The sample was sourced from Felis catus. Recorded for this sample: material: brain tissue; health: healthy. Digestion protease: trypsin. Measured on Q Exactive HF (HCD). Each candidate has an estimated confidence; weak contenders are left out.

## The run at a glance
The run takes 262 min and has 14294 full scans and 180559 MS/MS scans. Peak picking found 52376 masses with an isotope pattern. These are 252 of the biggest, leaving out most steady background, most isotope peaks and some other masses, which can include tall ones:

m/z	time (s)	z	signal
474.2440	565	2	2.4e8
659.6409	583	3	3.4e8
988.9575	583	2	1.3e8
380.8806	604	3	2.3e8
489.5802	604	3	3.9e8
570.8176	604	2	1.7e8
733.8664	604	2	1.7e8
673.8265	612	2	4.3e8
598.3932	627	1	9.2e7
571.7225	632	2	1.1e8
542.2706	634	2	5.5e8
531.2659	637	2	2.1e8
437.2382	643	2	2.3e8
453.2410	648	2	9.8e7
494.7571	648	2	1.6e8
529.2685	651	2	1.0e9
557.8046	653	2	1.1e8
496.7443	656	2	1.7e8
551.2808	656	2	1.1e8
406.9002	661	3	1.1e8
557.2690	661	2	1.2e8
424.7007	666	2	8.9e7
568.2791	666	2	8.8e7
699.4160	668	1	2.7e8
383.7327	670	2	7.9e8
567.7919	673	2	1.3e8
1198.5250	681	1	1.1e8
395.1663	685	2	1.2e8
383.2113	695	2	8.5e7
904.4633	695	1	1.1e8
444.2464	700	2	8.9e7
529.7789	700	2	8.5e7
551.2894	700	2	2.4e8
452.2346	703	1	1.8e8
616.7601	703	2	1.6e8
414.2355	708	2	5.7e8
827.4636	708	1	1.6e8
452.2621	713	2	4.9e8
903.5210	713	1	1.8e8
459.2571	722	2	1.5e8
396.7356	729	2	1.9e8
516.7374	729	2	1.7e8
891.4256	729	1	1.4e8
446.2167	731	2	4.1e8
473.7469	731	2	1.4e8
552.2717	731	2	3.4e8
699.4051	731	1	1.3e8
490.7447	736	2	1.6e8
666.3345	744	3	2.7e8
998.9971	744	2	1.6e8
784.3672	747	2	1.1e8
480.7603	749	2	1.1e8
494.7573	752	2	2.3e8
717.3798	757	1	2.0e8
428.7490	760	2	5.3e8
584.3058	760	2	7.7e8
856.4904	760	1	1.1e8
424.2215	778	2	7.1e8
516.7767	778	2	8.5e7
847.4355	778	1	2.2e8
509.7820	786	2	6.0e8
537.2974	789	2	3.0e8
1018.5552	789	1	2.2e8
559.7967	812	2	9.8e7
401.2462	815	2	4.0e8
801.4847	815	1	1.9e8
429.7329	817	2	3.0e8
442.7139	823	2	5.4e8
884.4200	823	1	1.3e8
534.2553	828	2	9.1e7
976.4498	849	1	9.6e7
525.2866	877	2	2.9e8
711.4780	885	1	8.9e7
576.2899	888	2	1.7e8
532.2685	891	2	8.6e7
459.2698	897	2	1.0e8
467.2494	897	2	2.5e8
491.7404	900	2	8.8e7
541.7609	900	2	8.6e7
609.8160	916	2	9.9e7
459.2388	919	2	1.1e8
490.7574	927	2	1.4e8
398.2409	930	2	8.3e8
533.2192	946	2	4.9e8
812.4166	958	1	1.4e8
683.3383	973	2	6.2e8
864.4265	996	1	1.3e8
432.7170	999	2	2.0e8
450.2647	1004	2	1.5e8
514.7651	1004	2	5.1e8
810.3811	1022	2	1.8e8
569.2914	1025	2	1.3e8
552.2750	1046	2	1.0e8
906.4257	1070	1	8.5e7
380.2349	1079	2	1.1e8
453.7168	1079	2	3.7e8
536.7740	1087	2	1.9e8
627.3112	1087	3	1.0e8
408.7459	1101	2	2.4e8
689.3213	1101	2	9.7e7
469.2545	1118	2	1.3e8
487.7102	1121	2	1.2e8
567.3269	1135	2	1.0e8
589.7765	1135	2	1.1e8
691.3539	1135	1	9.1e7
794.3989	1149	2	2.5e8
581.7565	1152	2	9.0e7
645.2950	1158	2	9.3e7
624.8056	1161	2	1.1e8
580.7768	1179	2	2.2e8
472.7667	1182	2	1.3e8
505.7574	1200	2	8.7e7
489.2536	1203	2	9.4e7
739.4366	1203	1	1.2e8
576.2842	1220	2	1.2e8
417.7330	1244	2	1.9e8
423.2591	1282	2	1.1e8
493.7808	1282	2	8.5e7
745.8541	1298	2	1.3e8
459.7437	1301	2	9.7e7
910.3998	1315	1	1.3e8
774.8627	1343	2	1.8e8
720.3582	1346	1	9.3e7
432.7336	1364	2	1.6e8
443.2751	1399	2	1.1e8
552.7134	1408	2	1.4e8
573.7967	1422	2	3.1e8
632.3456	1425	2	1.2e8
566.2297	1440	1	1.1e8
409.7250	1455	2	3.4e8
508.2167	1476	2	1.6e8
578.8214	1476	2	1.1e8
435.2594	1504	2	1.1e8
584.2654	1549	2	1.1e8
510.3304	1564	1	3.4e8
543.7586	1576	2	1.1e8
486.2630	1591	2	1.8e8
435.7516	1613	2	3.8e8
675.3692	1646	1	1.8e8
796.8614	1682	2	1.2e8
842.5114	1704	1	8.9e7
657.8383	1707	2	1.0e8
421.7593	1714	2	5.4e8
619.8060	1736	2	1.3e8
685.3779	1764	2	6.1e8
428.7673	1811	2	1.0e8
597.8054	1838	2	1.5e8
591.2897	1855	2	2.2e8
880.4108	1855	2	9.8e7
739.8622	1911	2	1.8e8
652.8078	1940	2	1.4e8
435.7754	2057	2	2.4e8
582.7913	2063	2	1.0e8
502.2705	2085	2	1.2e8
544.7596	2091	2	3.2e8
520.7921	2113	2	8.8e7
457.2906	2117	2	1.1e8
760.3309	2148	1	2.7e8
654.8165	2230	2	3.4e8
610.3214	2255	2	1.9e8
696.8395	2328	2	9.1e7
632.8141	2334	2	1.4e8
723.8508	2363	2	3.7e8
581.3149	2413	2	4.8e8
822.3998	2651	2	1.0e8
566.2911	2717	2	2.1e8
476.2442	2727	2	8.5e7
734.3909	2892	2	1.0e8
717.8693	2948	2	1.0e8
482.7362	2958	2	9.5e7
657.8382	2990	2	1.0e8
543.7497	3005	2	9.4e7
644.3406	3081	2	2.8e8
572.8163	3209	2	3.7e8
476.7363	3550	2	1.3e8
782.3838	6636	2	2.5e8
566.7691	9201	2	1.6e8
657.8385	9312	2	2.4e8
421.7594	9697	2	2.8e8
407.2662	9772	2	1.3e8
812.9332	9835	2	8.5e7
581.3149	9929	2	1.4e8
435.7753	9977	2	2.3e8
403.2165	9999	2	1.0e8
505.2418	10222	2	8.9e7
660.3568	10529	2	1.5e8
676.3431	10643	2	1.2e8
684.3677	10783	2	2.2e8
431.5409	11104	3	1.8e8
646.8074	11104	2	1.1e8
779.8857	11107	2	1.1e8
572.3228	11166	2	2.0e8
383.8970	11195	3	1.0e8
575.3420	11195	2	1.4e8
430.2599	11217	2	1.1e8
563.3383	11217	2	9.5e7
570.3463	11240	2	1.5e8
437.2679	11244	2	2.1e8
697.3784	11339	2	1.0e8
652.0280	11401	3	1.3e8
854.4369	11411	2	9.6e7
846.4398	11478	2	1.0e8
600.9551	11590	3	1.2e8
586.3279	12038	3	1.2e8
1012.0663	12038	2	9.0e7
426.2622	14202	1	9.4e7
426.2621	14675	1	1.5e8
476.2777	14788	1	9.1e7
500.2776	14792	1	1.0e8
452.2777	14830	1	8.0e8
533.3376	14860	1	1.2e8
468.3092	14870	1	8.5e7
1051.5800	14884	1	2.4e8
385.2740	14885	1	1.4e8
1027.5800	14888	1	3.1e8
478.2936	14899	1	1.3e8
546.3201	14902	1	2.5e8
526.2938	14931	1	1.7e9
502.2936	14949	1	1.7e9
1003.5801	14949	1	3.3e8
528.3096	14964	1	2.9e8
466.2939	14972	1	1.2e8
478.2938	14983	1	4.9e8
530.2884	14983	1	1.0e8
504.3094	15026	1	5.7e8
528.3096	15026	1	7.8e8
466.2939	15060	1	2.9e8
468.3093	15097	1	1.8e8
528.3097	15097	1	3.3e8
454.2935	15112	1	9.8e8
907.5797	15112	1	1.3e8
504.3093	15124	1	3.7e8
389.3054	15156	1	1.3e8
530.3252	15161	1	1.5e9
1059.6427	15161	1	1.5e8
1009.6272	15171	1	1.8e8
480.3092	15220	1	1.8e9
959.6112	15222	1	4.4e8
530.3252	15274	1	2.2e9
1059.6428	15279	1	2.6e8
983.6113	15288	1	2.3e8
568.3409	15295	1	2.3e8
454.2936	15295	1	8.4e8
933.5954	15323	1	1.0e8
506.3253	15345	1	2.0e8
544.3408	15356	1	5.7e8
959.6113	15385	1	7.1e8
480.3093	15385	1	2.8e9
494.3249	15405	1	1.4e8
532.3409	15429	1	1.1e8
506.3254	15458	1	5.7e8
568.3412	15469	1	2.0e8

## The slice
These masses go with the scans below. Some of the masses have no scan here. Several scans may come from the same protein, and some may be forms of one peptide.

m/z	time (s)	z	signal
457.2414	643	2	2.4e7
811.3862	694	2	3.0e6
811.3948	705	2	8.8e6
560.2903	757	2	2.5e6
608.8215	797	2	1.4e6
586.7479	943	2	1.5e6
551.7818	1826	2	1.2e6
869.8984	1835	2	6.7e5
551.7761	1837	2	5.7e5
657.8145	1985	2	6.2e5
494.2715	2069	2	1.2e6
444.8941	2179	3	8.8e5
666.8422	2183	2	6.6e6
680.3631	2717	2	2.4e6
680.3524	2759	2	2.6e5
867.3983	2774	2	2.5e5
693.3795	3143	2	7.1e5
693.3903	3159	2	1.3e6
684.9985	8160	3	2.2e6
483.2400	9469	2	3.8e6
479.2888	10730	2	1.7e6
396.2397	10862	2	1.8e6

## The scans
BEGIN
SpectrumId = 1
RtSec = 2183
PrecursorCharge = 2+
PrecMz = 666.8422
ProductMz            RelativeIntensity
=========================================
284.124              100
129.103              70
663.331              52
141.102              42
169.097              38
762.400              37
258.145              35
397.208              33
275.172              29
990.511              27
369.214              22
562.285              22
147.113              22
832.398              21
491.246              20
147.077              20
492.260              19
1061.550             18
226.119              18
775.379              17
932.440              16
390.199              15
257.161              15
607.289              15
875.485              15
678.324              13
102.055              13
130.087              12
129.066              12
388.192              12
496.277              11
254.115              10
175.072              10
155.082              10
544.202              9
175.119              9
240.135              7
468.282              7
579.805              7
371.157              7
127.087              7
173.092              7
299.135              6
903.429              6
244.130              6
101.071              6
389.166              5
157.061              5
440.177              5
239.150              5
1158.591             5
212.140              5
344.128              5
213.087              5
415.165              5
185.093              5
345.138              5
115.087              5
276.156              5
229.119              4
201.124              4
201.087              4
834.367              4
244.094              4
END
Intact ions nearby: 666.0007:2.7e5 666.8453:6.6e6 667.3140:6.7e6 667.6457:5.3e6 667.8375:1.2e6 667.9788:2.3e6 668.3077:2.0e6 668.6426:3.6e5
Sequence: SSPADLVTATDQK [high, 99%]
Marked peaks: 147.113 [y1]; 275.172 [y2]; 390.199 [y3]; 491.246 [y4]; 562.285 [y5]; 663.331 [y6]; 762.400 [y7]; 875.485 [y8]; 990.511 [y9]; 1061.550 [y10]; 1158.591 [y11]; 579.805 [y11^2]; 175.072 [b2]; 129.103 [y1-H2O]; 130.087 [y1-NH3]; 257.161 [y2-H2O]; 258.145 [y2-NH3]; 157.061 [b2-H2O]; 254.115 [b3-H2O]; 440.177 [b5-H2O]; 147.077 [a2]; 244.130 [a3]; 284.124 [PAD internal]; 345.138 [TDQ internal]; 371.157 [SPAD internal]; 389.166 [TATD internal]; 397.208 [PADL internal]; 496.277 [PADLV internal]; 101.071 [immonium Q]
Probable co-eluting peptide: SGPGPGPASGSASSAGPADSVMR (3+), giving 175.119 [y1]; 299.135 [b4]; 492.260 [y4]; 607.289 [y5]; 678.324 [y6]; 775.379 [y7]; 832.398 [y8]

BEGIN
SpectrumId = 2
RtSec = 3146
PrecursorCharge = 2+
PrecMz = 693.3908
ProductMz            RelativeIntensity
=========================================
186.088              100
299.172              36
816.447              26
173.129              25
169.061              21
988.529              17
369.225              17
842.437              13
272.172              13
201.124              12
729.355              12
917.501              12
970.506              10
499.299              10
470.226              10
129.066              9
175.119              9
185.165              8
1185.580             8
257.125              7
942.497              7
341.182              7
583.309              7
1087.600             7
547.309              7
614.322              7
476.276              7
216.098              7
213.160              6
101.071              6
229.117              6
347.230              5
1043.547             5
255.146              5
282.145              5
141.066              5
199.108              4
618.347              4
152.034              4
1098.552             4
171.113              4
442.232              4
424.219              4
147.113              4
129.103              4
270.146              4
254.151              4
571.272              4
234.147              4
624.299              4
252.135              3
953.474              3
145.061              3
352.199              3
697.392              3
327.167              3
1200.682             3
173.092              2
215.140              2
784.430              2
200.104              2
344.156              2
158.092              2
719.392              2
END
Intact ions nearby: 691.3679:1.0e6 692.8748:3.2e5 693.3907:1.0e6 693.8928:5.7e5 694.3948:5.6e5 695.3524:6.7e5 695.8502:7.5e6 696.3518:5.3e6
Sequence: GQLVATPTAAELSK [high, 99%]
Marked peaks: 147.113 [y1]; 234.147 [y2]; 347.230 [y3]; 476.276 [y4]; 547.309 [y5]; 618.347 [y6]; 719.392 [y7]; 816.447 [y8]; 917.501 [y9]; 988.529 [y10]; 1087.600 [y11]; 1200.682 [y12]; 186.088 [b2]; 299.172 [b3]; 129.103 [y1-H2O]; 169.061 [b2-NH3]; 282.145 [b3-NH3]; 158.092 [a2]; 171.113 [VA internal]; 173.092 [AT internal]; 173.129 [LS-CO internal]; 185.165 [LV-CO internal]; 199.108 [TP internal]; 201.124 [LS internal]; 213.160 [LV internal]; 252.135 [ATP-H2O internal]; 270.146 [ATP internal]; 341.182 [PTAA internal]; 470.226 [PTAAE internal]; 583.309 [PTAAEL internal]; 101.071 [immonium Q]

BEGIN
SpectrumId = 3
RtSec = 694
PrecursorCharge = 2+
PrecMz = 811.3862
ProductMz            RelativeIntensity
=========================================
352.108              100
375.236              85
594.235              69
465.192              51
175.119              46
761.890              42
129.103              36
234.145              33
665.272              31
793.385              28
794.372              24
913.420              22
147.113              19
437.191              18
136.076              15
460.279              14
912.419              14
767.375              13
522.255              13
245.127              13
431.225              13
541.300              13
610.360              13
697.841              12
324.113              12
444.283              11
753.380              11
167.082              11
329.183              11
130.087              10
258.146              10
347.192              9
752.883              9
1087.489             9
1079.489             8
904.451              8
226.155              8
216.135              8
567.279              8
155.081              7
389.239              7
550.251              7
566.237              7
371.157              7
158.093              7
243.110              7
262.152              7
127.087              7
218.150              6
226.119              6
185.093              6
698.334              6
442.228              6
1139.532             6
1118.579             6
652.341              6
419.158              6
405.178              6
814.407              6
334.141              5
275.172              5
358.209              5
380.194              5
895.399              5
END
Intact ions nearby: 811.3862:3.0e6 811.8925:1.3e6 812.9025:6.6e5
Sequence: SSNQSTLNNSNQLSK [fairly high, 90%]
Marked peaks: 147.113 [y1]; 234.145 [y2]; 904.451 [y8]; 1118.579 [y10]; 129.103 [y1-H2O]; 130.087 [y1-NH3]; 216.135 [y2-H2O]

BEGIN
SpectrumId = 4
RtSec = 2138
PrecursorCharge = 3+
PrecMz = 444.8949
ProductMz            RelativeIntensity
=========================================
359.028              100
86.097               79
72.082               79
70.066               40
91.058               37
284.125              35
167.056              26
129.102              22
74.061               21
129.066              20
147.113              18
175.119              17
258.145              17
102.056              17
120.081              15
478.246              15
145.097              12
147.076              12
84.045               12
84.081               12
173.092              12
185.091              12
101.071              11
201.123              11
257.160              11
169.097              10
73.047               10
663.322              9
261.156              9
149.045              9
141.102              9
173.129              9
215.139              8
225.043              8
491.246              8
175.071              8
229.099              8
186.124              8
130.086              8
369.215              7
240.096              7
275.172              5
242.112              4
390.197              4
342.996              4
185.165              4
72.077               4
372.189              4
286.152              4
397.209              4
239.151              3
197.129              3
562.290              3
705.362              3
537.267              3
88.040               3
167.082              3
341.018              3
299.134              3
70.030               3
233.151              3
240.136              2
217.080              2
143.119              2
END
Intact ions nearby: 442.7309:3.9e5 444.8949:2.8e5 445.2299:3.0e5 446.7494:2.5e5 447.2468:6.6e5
The same neutral mass as scan 1, in a different charge state. Shared peaks include scan 1's b2, y1, y2, y3, y4, y5 and y6.
Sequence: SSPADLVTATDQK [high, 99%]
Marked peaks: 147.113 [y1]; 74.061 [y1^2]; 275.172 [y2]; 390.197 [y3]; 491.246 [y4]; 562.290 [y5]; 663.322 [y6]; 175.071 [b2]; 129.102 [y1-H2O]; 130.086 [y1-NH3]; 257.160 [y2-H2O]; 258.145 [y2-NH3]; 372.189 [y3-H2O]; 147.076 [a2]; 284.125 [PAD internal]; 397.209 [PADL internal]; 70.066 [immonium P]; 72.082 [immonium V]; 84.045 [immonium Q-NH3]; 84.081 [immonium K-NH3]; 86.097 [immonium L/I]; 88.040 [immonium D]; 101.071 [immonium Q]

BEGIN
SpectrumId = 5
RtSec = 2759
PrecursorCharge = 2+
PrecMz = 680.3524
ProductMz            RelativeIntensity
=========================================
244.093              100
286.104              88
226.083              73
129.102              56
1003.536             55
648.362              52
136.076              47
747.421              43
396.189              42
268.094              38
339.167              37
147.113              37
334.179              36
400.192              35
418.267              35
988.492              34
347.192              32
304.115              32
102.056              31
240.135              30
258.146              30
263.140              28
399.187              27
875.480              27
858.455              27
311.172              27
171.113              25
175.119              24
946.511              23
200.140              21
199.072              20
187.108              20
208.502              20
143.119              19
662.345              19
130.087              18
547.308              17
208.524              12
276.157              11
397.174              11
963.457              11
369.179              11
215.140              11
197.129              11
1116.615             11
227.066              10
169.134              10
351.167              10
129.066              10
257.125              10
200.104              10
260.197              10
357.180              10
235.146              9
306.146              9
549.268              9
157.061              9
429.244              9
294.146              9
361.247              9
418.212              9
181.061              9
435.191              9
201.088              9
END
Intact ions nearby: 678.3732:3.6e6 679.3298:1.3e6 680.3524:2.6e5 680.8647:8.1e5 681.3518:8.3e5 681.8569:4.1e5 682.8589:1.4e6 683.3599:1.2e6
Sequence: ENLGAQVTEGTLK [fairly high, 90%]
Marked peaks: 147.113 [y1]; 260.197 [y2]; 361.247 [y3]; 418.267 [y4]; 547.308 [y5]; 648.362 [y6]; 747.421 [y7]; 875.480 [y8]; 946.511 [y9]; 1003.536 [y10]; 1116.615 [y11]; 244.093 [b2]; 357.180 [b3]; 129.102 [y1-H2O]; 130.087 [y1-NH3]; 858.455 [y8-NH3]; 429.244 [y8-H2O^2]; 226.083 [b2-H2O]; 227.066 [b2-NH3]; 339.167 [b3-H2O]; 396.189 [b4-H2O]; 397.174 [b4-NH3]; 102.056 [a1]; 129.066 [GA internal]; 143.119 [LG-CO internal]; 171.113 [LG internal]; 197.129 [TL-H2O internal]; 200.104 [AQ internal]; 215.140 [TL internal]; 257.125 [GAQ internal]

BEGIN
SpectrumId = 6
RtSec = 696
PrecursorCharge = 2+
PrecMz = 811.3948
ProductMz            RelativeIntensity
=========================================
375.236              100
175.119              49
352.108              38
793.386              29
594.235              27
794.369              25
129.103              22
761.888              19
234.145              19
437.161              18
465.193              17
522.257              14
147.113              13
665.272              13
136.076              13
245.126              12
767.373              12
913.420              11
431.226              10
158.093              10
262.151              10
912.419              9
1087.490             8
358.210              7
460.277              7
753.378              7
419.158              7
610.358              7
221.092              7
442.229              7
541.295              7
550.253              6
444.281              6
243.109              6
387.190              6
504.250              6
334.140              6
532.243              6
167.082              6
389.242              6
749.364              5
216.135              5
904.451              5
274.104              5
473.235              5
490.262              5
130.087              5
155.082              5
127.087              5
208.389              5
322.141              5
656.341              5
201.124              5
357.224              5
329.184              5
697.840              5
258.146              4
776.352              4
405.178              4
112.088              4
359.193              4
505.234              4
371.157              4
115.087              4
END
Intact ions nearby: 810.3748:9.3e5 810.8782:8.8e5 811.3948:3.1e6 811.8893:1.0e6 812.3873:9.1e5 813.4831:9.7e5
Same precursor as scan 3 and at about the same time. Recurring here: that scan's y1, y2 and y8.
Sequence: SSNQSTLNNSNQLSK [low, 60%]; else TGDLPAFGEC[Carbamidomethyl]VGIASK [very low, 10%]
The fragments do not clearly separate these candidates.
Marked peaks under the best match: 147.113 [y1]; 234.145 [y2]; 904.451 [y8]; 129.103 [y1-H2O]; 130.087 [y1-NH3]; 216.135 [y2-H2O]; 387.190 [y7-NH3^2]

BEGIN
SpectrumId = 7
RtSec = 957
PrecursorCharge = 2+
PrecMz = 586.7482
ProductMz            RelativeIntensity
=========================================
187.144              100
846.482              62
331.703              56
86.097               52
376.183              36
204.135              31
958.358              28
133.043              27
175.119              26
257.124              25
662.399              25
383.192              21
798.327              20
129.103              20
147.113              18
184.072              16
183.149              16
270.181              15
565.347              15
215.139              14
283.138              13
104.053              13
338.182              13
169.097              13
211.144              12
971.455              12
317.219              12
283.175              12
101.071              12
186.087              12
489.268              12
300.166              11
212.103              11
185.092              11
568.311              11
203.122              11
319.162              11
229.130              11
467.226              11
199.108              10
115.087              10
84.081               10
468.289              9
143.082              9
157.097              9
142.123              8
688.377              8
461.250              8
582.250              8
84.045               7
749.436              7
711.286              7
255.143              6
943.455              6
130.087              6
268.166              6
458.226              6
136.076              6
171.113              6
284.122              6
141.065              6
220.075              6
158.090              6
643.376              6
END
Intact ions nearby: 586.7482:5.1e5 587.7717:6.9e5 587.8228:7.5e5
Sequence: TLC[Carbamidomethyl]SEDEYR [high, 99%]
Marked peaks: 175.119 [y1]; 338.182 [y2]; 467.226 [y3]; 582.250 [y4]; 798.327 [y6]; 958.358 [y7]; 215.139 [b2]; 158.090 [y1-NH3]; 187.144 [a2]; 84.045 [immonium E-H2O]; 86.097 [immonium L/I]; 133.043 [immonium C(cam)]; 136.076 [immonium Y]
Probable co-eluting peptide: AAGGAPSPPPPVR (2+), giving 143.082 [b2]; 257.124 [b4]; 565.347 [y5]; 662.399 [y6]; 846.482 [y8]

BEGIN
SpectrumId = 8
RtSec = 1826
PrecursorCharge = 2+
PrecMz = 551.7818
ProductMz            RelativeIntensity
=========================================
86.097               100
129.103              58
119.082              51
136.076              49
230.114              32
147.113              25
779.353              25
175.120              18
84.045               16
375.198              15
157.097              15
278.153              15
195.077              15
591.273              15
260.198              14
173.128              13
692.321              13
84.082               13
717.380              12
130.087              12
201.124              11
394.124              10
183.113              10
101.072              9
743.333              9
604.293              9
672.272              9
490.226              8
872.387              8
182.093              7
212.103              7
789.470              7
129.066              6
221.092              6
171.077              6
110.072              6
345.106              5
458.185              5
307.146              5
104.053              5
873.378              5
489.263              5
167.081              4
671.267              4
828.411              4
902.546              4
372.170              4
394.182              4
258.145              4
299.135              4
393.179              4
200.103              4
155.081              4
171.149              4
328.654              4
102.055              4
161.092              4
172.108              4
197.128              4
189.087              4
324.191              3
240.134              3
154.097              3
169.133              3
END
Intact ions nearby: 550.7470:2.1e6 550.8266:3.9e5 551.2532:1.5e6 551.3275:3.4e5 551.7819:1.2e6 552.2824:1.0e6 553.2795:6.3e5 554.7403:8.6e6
Sequence: [Gln->pyro-Glu]-QVISTTDAER [fairly high, 90%]
Marked peaks: 175.120 [y1]; 375.198 [y3]; 490.226 [y4]; 591.273 [y5]; 692.321 [y6]; 779.353 [y7]; 324.191 [b3]; 84.045 [a1]; 183.113 [a2]; 86.097 [immonium L/I]; 101.072 [immonium Q]; 102.055 [immonium E]
Probable co-eluting peptide: GVTQIDNDLK (2+), giving 147.113 [y1]; 157.097 [b2]; 258.145 [b3]; 260.198 [y2]; 489.263 [y4]; 604.293 [y5]; 717.380 [y6]

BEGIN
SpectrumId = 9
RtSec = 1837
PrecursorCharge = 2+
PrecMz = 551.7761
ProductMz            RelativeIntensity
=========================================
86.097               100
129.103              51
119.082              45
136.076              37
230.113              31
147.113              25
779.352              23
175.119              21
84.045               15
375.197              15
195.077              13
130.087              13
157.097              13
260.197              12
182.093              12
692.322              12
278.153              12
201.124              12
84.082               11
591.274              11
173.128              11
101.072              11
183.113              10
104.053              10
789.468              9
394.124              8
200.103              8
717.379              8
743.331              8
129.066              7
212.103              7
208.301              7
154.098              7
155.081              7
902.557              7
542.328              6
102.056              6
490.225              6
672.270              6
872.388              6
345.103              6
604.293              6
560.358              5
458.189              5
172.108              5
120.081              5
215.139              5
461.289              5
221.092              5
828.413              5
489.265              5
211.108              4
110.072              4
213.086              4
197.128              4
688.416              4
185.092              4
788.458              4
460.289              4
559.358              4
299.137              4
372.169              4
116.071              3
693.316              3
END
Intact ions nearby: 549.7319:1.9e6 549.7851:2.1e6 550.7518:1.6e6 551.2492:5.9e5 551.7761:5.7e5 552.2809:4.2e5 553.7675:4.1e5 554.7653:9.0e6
Same precursor as scan 8 and at about the same time. The peaks in common include scan 8's y1, y3, y4, y5, y6 and y7.
Sequence: [Gln->pyro-Glu]-QVISTTDAER [high, 99%]
Marked peaks: 175.119 [y1]; 375.197 [y3]; 490.225 [y4]; 591.274 [y5]; 692.322 [y6]; 779.352 [y7]; 211.108 [b2]; 84.045 [a1]; 183.113 [a2]; 86.097 [immonium L/I]; 101.072 [immonium Q]; 102.056 [immonium E]

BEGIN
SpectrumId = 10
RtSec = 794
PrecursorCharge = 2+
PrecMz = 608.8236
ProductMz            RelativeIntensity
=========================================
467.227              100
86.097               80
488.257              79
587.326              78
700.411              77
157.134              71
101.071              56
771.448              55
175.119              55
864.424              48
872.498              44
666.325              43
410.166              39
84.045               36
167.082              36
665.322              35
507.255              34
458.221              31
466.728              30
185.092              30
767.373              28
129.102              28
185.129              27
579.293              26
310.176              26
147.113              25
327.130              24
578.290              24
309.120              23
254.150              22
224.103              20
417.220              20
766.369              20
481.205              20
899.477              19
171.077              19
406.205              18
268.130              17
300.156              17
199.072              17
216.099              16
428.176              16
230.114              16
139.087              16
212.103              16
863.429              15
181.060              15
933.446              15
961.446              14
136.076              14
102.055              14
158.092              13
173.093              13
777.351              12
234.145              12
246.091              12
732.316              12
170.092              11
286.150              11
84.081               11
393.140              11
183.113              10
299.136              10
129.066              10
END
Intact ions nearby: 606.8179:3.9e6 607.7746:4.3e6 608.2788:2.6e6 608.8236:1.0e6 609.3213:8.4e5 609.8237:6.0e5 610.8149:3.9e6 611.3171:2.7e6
Sequence: ESQTALVANQR [high, 99%]
Marked peaks: 175.119 [y1]; 417.220 [y3]; 488.257 [y4]; 587.326 [y5]; 700.411 [y6]; 771.448 [y7]; 872.498 [y8]; 158.092 [y1-NH3]; 286.150 [y2-NH3]; 199.072 [b2-H2O]; 327.130 [b3-H2O]; 428.176 [b4-H2O]; 102.055 [a1]; 84.045 [immonium E-H2O]; 86.097 [immonium L/I]; 101.071 [immonium Q]

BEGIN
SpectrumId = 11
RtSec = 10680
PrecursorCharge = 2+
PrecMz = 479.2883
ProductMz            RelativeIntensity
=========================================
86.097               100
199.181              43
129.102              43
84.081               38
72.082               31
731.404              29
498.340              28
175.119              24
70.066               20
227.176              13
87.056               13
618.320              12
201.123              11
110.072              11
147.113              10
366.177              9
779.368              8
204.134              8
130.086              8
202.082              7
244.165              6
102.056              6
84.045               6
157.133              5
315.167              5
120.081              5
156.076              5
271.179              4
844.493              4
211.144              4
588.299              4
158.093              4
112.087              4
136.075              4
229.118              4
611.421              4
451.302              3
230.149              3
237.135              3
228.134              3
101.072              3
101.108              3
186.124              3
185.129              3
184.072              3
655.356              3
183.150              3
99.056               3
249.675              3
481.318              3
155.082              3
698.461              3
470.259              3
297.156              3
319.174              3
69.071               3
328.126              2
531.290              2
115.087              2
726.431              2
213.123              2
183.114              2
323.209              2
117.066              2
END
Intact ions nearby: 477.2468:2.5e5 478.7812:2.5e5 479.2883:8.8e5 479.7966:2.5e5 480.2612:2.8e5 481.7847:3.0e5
Sequence: IILSNLER [high, 99%]
Marked peaks: 175.119 [y1]; 531.290 [y4]; 618.320 [y5]; 731.404 [y6]; 844.493 [y7]; 227.176 [b2]; 158.093 [y1-NH3]; 199.181 [a2]; 297.156 [LSN-H2O internal]; 315.167 [LSN internal]; 84.045 [immonium E-H2O]; 86.097 [immonium L/I]; 87.056 [immonium N]; 102.056 [immonium E]; 112.087 [immonium R-NH3]

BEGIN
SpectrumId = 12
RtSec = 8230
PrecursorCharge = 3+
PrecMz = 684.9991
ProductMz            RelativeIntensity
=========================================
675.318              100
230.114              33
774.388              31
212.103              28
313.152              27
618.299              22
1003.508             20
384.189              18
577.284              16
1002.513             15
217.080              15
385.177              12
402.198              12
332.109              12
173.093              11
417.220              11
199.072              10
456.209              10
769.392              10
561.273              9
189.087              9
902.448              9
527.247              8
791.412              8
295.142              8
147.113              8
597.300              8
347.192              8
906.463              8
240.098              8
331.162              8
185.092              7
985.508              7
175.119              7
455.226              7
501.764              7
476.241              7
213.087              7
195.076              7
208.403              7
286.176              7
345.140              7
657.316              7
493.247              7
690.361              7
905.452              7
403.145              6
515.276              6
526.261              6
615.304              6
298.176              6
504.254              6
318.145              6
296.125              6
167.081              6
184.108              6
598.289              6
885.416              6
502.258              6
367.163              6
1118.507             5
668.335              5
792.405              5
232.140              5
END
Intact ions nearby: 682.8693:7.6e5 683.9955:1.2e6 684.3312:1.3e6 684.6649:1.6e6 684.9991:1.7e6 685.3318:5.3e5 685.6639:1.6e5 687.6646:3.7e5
Sequence: not identified

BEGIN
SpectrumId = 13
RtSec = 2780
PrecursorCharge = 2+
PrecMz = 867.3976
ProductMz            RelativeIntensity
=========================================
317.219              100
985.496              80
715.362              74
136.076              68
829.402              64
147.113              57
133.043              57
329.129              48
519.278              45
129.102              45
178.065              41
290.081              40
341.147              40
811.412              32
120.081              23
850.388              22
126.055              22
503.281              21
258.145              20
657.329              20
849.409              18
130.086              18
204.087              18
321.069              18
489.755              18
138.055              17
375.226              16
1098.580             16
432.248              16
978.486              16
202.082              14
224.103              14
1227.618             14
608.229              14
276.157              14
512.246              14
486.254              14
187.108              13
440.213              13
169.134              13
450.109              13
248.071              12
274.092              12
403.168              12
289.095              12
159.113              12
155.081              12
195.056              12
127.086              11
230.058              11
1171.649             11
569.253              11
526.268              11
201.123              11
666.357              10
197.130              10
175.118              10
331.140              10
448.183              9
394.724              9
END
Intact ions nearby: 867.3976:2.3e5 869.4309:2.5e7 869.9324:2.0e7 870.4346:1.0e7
Sequence: VSC[Carbamidomethyl]C[Carbamidomethyl]ELGVNPDQVEK [high, 99%]
Marked peaks: 147.113 [y1]; 276.157 [y2]; 375.226 [y3]; 503.281 [y4]; 715.362 [y6]; 829.402 [y7]; 985.496 [y9]; 1098.580 [y10]; 1227.618 [y11]; 187.108 [b2]; 129.102 [y1-H2O]; 130.086 [y1-NH3]; 258.145 [y2-H2O]; 486.254 [y4-NH3]; 329.129 [b3-H2O]; 159.113 [a2]; 341.147 [PDQ internal]; 403.168 [C[Carbamidomethyl]EL internal]; 440.213 [PDQV internal]; 450.109 [C[Carbamidomethyl]C[Carbamidomethyl]E internal]; 569.253 [PDQVE internal]; 133.043 [immonium C(cam)]

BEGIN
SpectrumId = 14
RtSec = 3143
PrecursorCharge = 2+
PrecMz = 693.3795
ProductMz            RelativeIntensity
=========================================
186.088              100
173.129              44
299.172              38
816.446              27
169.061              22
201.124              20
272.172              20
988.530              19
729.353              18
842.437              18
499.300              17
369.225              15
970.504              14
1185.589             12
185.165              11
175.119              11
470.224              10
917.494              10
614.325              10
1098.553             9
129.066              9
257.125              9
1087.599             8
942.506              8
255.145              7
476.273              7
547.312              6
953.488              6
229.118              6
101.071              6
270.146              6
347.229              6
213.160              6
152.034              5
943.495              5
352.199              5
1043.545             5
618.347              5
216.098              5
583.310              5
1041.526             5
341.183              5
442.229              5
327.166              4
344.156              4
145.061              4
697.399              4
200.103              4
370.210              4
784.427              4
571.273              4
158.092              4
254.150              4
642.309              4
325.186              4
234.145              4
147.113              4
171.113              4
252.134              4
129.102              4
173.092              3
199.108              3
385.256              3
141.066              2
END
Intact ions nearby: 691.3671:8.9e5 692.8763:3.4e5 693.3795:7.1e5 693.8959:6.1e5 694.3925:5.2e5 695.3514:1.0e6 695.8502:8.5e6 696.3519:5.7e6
The same precursor as scan 2 and at about the same time. Shared peaks include that scan's y3, y4, y5, y6, y8, y9, y10 and y11.
Sequence: GQLVATPTAAELSK [high, 99%]
Marked peaks: 147.113 [y1]; 234.145 [y2]; 347.229 [y3]; 476.273 [y4]; 547.312 [y5]; 618.347 [y6]; 816.446 [y8]; 917.494 [y9]; 988.530 [y10]; 1087.599 [y11]; 186.088 [b2]; 299.172 [b3]; 129.102 [y1-H2O]; 169.061 [b2-NH3]; 158.092 [a2]; 171.113 [VA internal]; 173.092 [AT internal]; 173.129 [LS-CO internal]; 185.165 [LV-CO internal]; 199.108 [TP internal]; 201.124 [LS internal]; 213.160 [LV internal]; 252.134 [ATP-H2O internal]; 270.146 [ATP internal]; 341.183 [PTAA internal]; 470.224 [PTAAE internal]; 583.310 [PTAAEL internal]; 101.071 [immonium Q]

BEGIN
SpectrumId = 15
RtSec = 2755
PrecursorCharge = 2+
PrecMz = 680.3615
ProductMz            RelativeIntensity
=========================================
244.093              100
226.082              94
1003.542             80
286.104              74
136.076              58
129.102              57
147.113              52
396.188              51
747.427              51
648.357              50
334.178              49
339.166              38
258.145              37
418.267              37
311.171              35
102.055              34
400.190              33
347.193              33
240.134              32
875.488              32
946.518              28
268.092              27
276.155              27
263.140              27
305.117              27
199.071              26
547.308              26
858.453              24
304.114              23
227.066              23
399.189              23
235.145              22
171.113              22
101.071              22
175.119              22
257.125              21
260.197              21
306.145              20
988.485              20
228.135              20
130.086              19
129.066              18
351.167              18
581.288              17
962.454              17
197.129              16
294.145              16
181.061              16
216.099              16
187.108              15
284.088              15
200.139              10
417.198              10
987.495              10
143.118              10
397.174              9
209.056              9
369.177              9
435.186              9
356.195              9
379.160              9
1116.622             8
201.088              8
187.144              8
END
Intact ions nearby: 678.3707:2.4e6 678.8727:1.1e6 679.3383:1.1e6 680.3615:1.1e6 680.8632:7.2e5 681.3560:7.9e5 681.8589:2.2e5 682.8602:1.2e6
The same precursor as scan 5 and at about the same time. Shared peaks include scan 5's y4, y5, y6, y7, y8, y9, y10 and y11.
Sequence: ENLGAQVTEGTLK [high, 99%]
Marked peaks: 147.113 [y1]; 260.197 [y2]; 418.267 [y4]; 547.308 [y5]; 648.357 [y6]; 747.427 [y7]; 875.488 [y8]; 946.518 [y9]; 1003.542 [y10]; 1116.622 [y11]; 244.093 [b2]; 129.102 [y1-H2O]; 130.086 [y1-NH3]; 858.453 [y8-NH3]; 226.082 [b2-H2O]; 227.066 [b2-NH3]; 339.166 [b3-H2O]; 396.188 [b4-H2O]; 397.174 [b4-NH3]; 102.055 [a1]; 216.099 [a2]; 129.066 [GA internal]; 143.118 [LG-CO internal]; 171.113 [LG internal]; 200.139 [NL-CO internal]; 228.135 [NL internal]; 257.125 [GAQ internal]; 356.195 [NLGA internal]; 101.071 [immonium Q]

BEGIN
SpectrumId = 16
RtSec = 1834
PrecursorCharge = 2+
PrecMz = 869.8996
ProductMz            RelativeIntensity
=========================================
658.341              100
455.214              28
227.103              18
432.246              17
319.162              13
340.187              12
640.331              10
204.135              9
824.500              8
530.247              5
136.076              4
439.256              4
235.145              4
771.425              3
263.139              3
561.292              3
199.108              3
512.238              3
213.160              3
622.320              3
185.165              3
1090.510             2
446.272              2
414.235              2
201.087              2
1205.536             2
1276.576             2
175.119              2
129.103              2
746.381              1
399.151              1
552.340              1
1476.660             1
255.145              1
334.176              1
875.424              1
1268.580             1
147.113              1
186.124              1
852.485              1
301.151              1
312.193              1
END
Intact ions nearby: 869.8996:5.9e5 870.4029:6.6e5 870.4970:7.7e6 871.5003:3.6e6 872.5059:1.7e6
Sequence: VYAEADSQENADSLAR [fairly high, 90%]
Marked peaks: 175.119 [y1]; 446.272 [y4]; 746.381 [y7]; 875.424 [y8]; 1090.510 [y10]; 1205.536 [y11]; 1276.576 [y12]; 1476.660 [y14]; 263.139 [b2]; 334.176 [b3]; 235.145 [a2]; 136.076 [immonium Y]

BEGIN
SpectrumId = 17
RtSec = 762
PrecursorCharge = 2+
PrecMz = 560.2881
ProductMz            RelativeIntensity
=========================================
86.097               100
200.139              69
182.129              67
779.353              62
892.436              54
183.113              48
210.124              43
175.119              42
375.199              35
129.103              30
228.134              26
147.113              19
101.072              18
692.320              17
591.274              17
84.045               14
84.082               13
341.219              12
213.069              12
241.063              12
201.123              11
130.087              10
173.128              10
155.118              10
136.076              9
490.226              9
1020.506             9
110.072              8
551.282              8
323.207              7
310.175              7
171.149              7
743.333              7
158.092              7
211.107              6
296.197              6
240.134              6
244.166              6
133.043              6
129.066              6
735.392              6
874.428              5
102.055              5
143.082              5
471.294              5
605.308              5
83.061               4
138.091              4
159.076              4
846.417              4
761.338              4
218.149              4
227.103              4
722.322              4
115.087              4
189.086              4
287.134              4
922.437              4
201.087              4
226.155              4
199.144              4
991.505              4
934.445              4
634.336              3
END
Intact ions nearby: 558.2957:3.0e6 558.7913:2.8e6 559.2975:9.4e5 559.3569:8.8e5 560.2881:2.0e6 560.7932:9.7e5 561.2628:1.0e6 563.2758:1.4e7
Compared with scan 8, the neutral mass is about 17.01 Da heavier. The peaks in common include scan 8's y1, y3, y4, y5, y6 and y7.
Sequence: QVISTTDAER [high, 99%]
Marked peaks: 175.119 [y1]; 375.199 [y3]; 490.226 [y4]; 591.274 [y5]; 692.320 [y6]; 779.353 [y7]; 892.436 [y8]; 991.505 [y9]; 228.134 [b2]; 341.219 [b3]; 158.092 [y1-NH3]; 287.134 [y2-NH3]; 761.338 [y7-H2O]; 874.428 [y8-H2O]; 210.124 [b2-H2O]; 211.107 [b2-NH3]; 323.207 [b3-H2O]; 101.072 [a1]; 200.139 [a2]; 551.282 [precursor-H2O^2]; 173.128 [IS-CO internal]; 183.113 [IS-H2O internal]; 189.086 [ST internal]; 201.087 [AE internal]; 201.123 [IS internal]; 84.045 [immonium E-H2O]; 86.097 [immonium L/I]; 102.055 [immonium E]

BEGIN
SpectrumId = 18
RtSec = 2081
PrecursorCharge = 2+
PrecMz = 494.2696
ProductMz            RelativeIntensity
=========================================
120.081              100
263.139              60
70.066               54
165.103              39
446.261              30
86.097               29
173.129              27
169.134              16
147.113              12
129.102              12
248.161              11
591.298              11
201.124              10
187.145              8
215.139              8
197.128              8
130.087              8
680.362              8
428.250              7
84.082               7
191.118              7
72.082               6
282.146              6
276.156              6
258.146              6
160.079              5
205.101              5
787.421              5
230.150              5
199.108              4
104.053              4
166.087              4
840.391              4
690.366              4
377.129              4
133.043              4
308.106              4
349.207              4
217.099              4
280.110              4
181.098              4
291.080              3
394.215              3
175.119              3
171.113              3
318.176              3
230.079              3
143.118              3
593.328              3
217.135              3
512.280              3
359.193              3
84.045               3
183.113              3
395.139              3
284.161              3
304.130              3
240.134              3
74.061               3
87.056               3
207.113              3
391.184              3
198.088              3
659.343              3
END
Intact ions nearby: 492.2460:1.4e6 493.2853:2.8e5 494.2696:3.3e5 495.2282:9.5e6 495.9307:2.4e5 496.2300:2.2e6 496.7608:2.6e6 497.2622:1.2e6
Sequence: SIPVSLDEK [high, 99%]
Marked peaks: 147.113 [y1]; 276.156 [y2]; 391.184 [y3]; 591.298 [y5]; 690.366 [y6]; 787.421 [y7]; 394.215 [y7^2]; 201.124 [b2]; 129.102 [y1-H2O]; 130.087 [y1-NH3]; 258.146 [y2-H2O]; 183.113 [b2-H2O]; 173.129 [a2]; 284.161 [PVS internal]; 70.066 [immonium P]; 72.082 [immonium V]; 84.045 [immonium E-H2O]; 84.082 [immonium K-NH3]; 86.097 [immonium L/I]

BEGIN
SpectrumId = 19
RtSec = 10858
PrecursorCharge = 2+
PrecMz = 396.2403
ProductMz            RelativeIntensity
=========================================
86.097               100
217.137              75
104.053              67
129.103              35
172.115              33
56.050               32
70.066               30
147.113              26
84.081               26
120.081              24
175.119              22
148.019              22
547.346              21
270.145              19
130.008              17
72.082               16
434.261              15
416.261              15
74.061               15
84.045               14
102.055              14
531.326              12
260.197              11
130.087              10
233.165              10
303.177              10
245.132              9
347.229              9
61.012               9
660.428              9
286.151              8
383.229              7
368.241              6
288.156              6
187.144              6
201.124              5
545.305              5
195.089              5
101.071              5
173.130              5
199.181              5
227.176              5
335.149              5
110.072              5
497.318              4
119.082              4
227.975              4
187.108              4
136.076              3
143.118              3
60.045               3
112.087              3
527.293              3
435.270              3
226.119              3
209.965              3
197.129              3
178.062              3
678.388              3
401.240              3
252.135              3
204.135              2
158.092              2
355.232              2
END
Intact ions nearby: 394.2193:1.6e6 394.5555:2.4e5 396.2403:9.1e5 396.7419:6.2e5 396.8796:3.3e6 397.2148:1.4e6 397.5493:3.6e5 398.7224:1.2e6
Sequence: MLLSSIK [high, 99%]
Marked peaks: 147.113 [y1]; 260.197 [y2]; 347.229 [y3]; 434.261 [y4]; 547.346 [y5]; 660.428 [y6]; 245.132 [b2]; 129.103 [y1-H2O]; 130.087 [y1-NH3]; 217.137 [a2]; 173.130 [LS-CO internal]; 199.181 [LL-CO internal]; 201.124 [LS internal]; 227.176 [LL internal]; 270.145 [LSS-H2O internal]; 288.156 [LSS internal]; 401.240 [LLSS internal]; 60.045 [immonium S]; 84.081 [immonium K-NH3]; 86.097 [immonium L/I]; 104.053 [immonium M]

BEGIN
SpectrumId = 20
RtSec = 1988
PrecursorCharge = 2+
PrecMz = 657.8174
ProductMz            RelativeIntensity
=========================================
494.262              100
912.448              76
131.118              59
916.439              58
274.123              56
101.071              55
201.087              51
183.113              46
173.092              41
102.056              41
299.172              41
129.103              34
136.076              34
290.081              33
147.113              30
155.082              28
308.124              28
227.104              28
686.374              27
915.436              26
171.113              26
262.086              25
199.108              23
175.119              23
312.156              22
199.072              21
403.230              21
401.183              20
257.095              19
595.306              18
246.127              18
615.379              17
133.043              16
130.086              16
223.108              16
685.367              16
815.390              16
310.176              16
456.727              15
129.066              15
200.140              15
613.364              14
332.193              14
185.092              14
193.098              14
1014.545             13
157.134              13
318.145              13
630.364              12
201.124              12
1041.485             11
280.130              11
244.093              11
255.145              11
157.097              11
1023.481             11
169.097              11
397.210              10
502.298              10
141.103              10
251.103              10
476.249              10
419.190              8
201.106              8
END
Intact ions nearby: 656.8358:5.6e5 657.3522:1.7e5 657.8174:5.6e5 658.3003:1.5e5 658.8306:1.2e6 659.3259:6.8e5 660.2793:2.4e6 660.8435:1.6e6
Sequence: IC[Carbamidomethyl]EPGYTPSYK [fairly high, 90%]
Marked peaks: 147.113 [y1]; 310.176 [y2]; 397.210 [y3]; 494.262 [y4]; 595.306 [y5]; 815.390 [y7]; 912.448 [y8]; 456.727 [y8^2]; 1041.485 [y9]; 274.123 [b2]; 129.103 [y1-H2O]; 130.086 [y1-NH3]; 476.249 [y4-H2O]; 1023.481 [y9-H2O]; 246.127 [a2]; 318.145 [PGY internal]; 419.190 [PGYT internal]; 102.056 [immonium E]; 133.043 [immonium C(cam)]; 136.076 [immonium Y]

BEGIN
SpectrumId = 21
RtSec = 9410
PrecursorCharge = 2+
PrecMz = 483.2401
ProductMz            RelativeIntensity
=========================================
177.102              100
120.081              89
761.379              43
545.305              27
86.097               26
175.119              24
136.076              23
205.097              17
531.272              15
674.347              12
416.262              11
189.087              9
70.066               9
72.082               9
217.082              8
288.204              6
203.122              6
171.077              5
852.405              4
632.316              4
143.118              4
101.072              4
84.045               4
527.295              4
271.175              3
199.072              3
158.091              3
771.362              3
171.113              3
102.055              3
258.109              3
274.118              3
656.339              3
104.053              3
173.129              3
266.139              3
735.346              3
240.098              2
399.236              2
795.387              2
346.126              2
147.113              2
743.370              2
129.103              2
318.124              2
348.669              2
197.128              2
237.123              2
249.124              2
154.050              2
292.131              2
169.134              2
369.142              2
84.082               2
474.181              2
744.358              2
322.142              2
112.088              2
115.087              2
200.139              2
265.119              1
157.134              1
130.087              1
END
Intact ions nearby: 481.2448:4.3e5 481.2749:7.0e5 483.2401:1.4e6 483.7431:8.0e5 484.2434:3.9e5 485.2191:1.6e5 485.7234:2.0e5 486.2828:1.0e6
Sequence: no peptide assigned

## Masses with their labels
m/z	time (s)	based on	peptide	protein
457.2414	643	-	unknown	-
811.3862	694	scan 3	SSNQSTLNNSNQLSK	DMXL1
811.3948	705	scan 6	SSNQSTLNNSNQLSK (uncertain)	DMXL1, if the peptide is right
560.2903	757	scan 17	QVISTTDAER	PGM3
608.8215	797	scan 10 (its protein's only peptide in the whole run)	ESQTALVANQR	TMEM100 (rests on one peptide)
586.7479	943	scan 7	TLC[Carbamidomethyl]SEDEYR	PGM3
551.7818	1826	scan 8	[Gln->pyro-Glu]-QVISTTDAER	PGM3
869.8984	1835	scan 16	VYAEADSQENADSLAR	PGM3
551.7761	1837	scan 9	[Gln->pyro-Glu]-QVISTTDAER	PGM3
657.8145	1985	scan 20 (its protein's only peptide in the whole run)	IC[Carbamidomethyl]EPGYTPSYK	CTSB (rests on one peptide)
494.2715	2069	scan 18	SIPVSLDEK	DMXL1
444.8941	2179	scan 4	SSPADLVTATDQK	IMPA1
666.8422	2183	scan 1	SSPADLVTATDQK	IMPA1
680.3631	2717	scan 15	ENLGAQVTEGTLK	NDUFV3
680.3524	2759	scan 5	ENLGAQVTEGTLK	NDUFV3
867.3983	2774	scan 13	VSC[Carbamidomethyl]C[Carbamidomethyl]ELGVNPDQVEK	ANKRD40
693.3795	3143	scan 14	GQLVATPTAAELSK	NDUFV3
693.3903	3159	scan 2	GQLVATPTAAELSK	NDUFV3
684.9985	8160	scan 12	unknown	-
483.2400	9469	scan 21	unknown	-
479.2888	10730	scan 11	IILSNLER	IMPA1
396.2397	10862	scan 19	MLLSSIK	IMPA1

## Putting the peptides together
- Scans 1, 4, 11 and 19: 3 peptides of Inositol-1-monophosphatase (IMPA1, A0ABI7W7E2). These scans cover residues 77-89, 93-99 and 214-221 of its 317 residues.
- Scans 2, 5, 14 and 15: 2 peptides of NADH dehydrogenase [ubiquinone] flavoprotein 3, mitochondrial (NDUFV3, A0ABI7ZLT0). These scans cover residues 65-78 and 353-365 of its 445 residues.
- Scans 3 and 18: 2 peptides of RAVE complex protein Rav1 C-terminal domain-containing protein (DMXL1, A0ABI7Z272). These scans cover residues 891-899 and 1427-1441 of its 3086 residues. Scan 6 may belong here too.
- Scans 7, 8, 9, 16 and 17: 3 peptides of Phosphoacetylglucosamine mutase (PGM3, A0ABI7XB34). These scans cover residues 198-206, 461-470 and 507-522 of its 542 residues.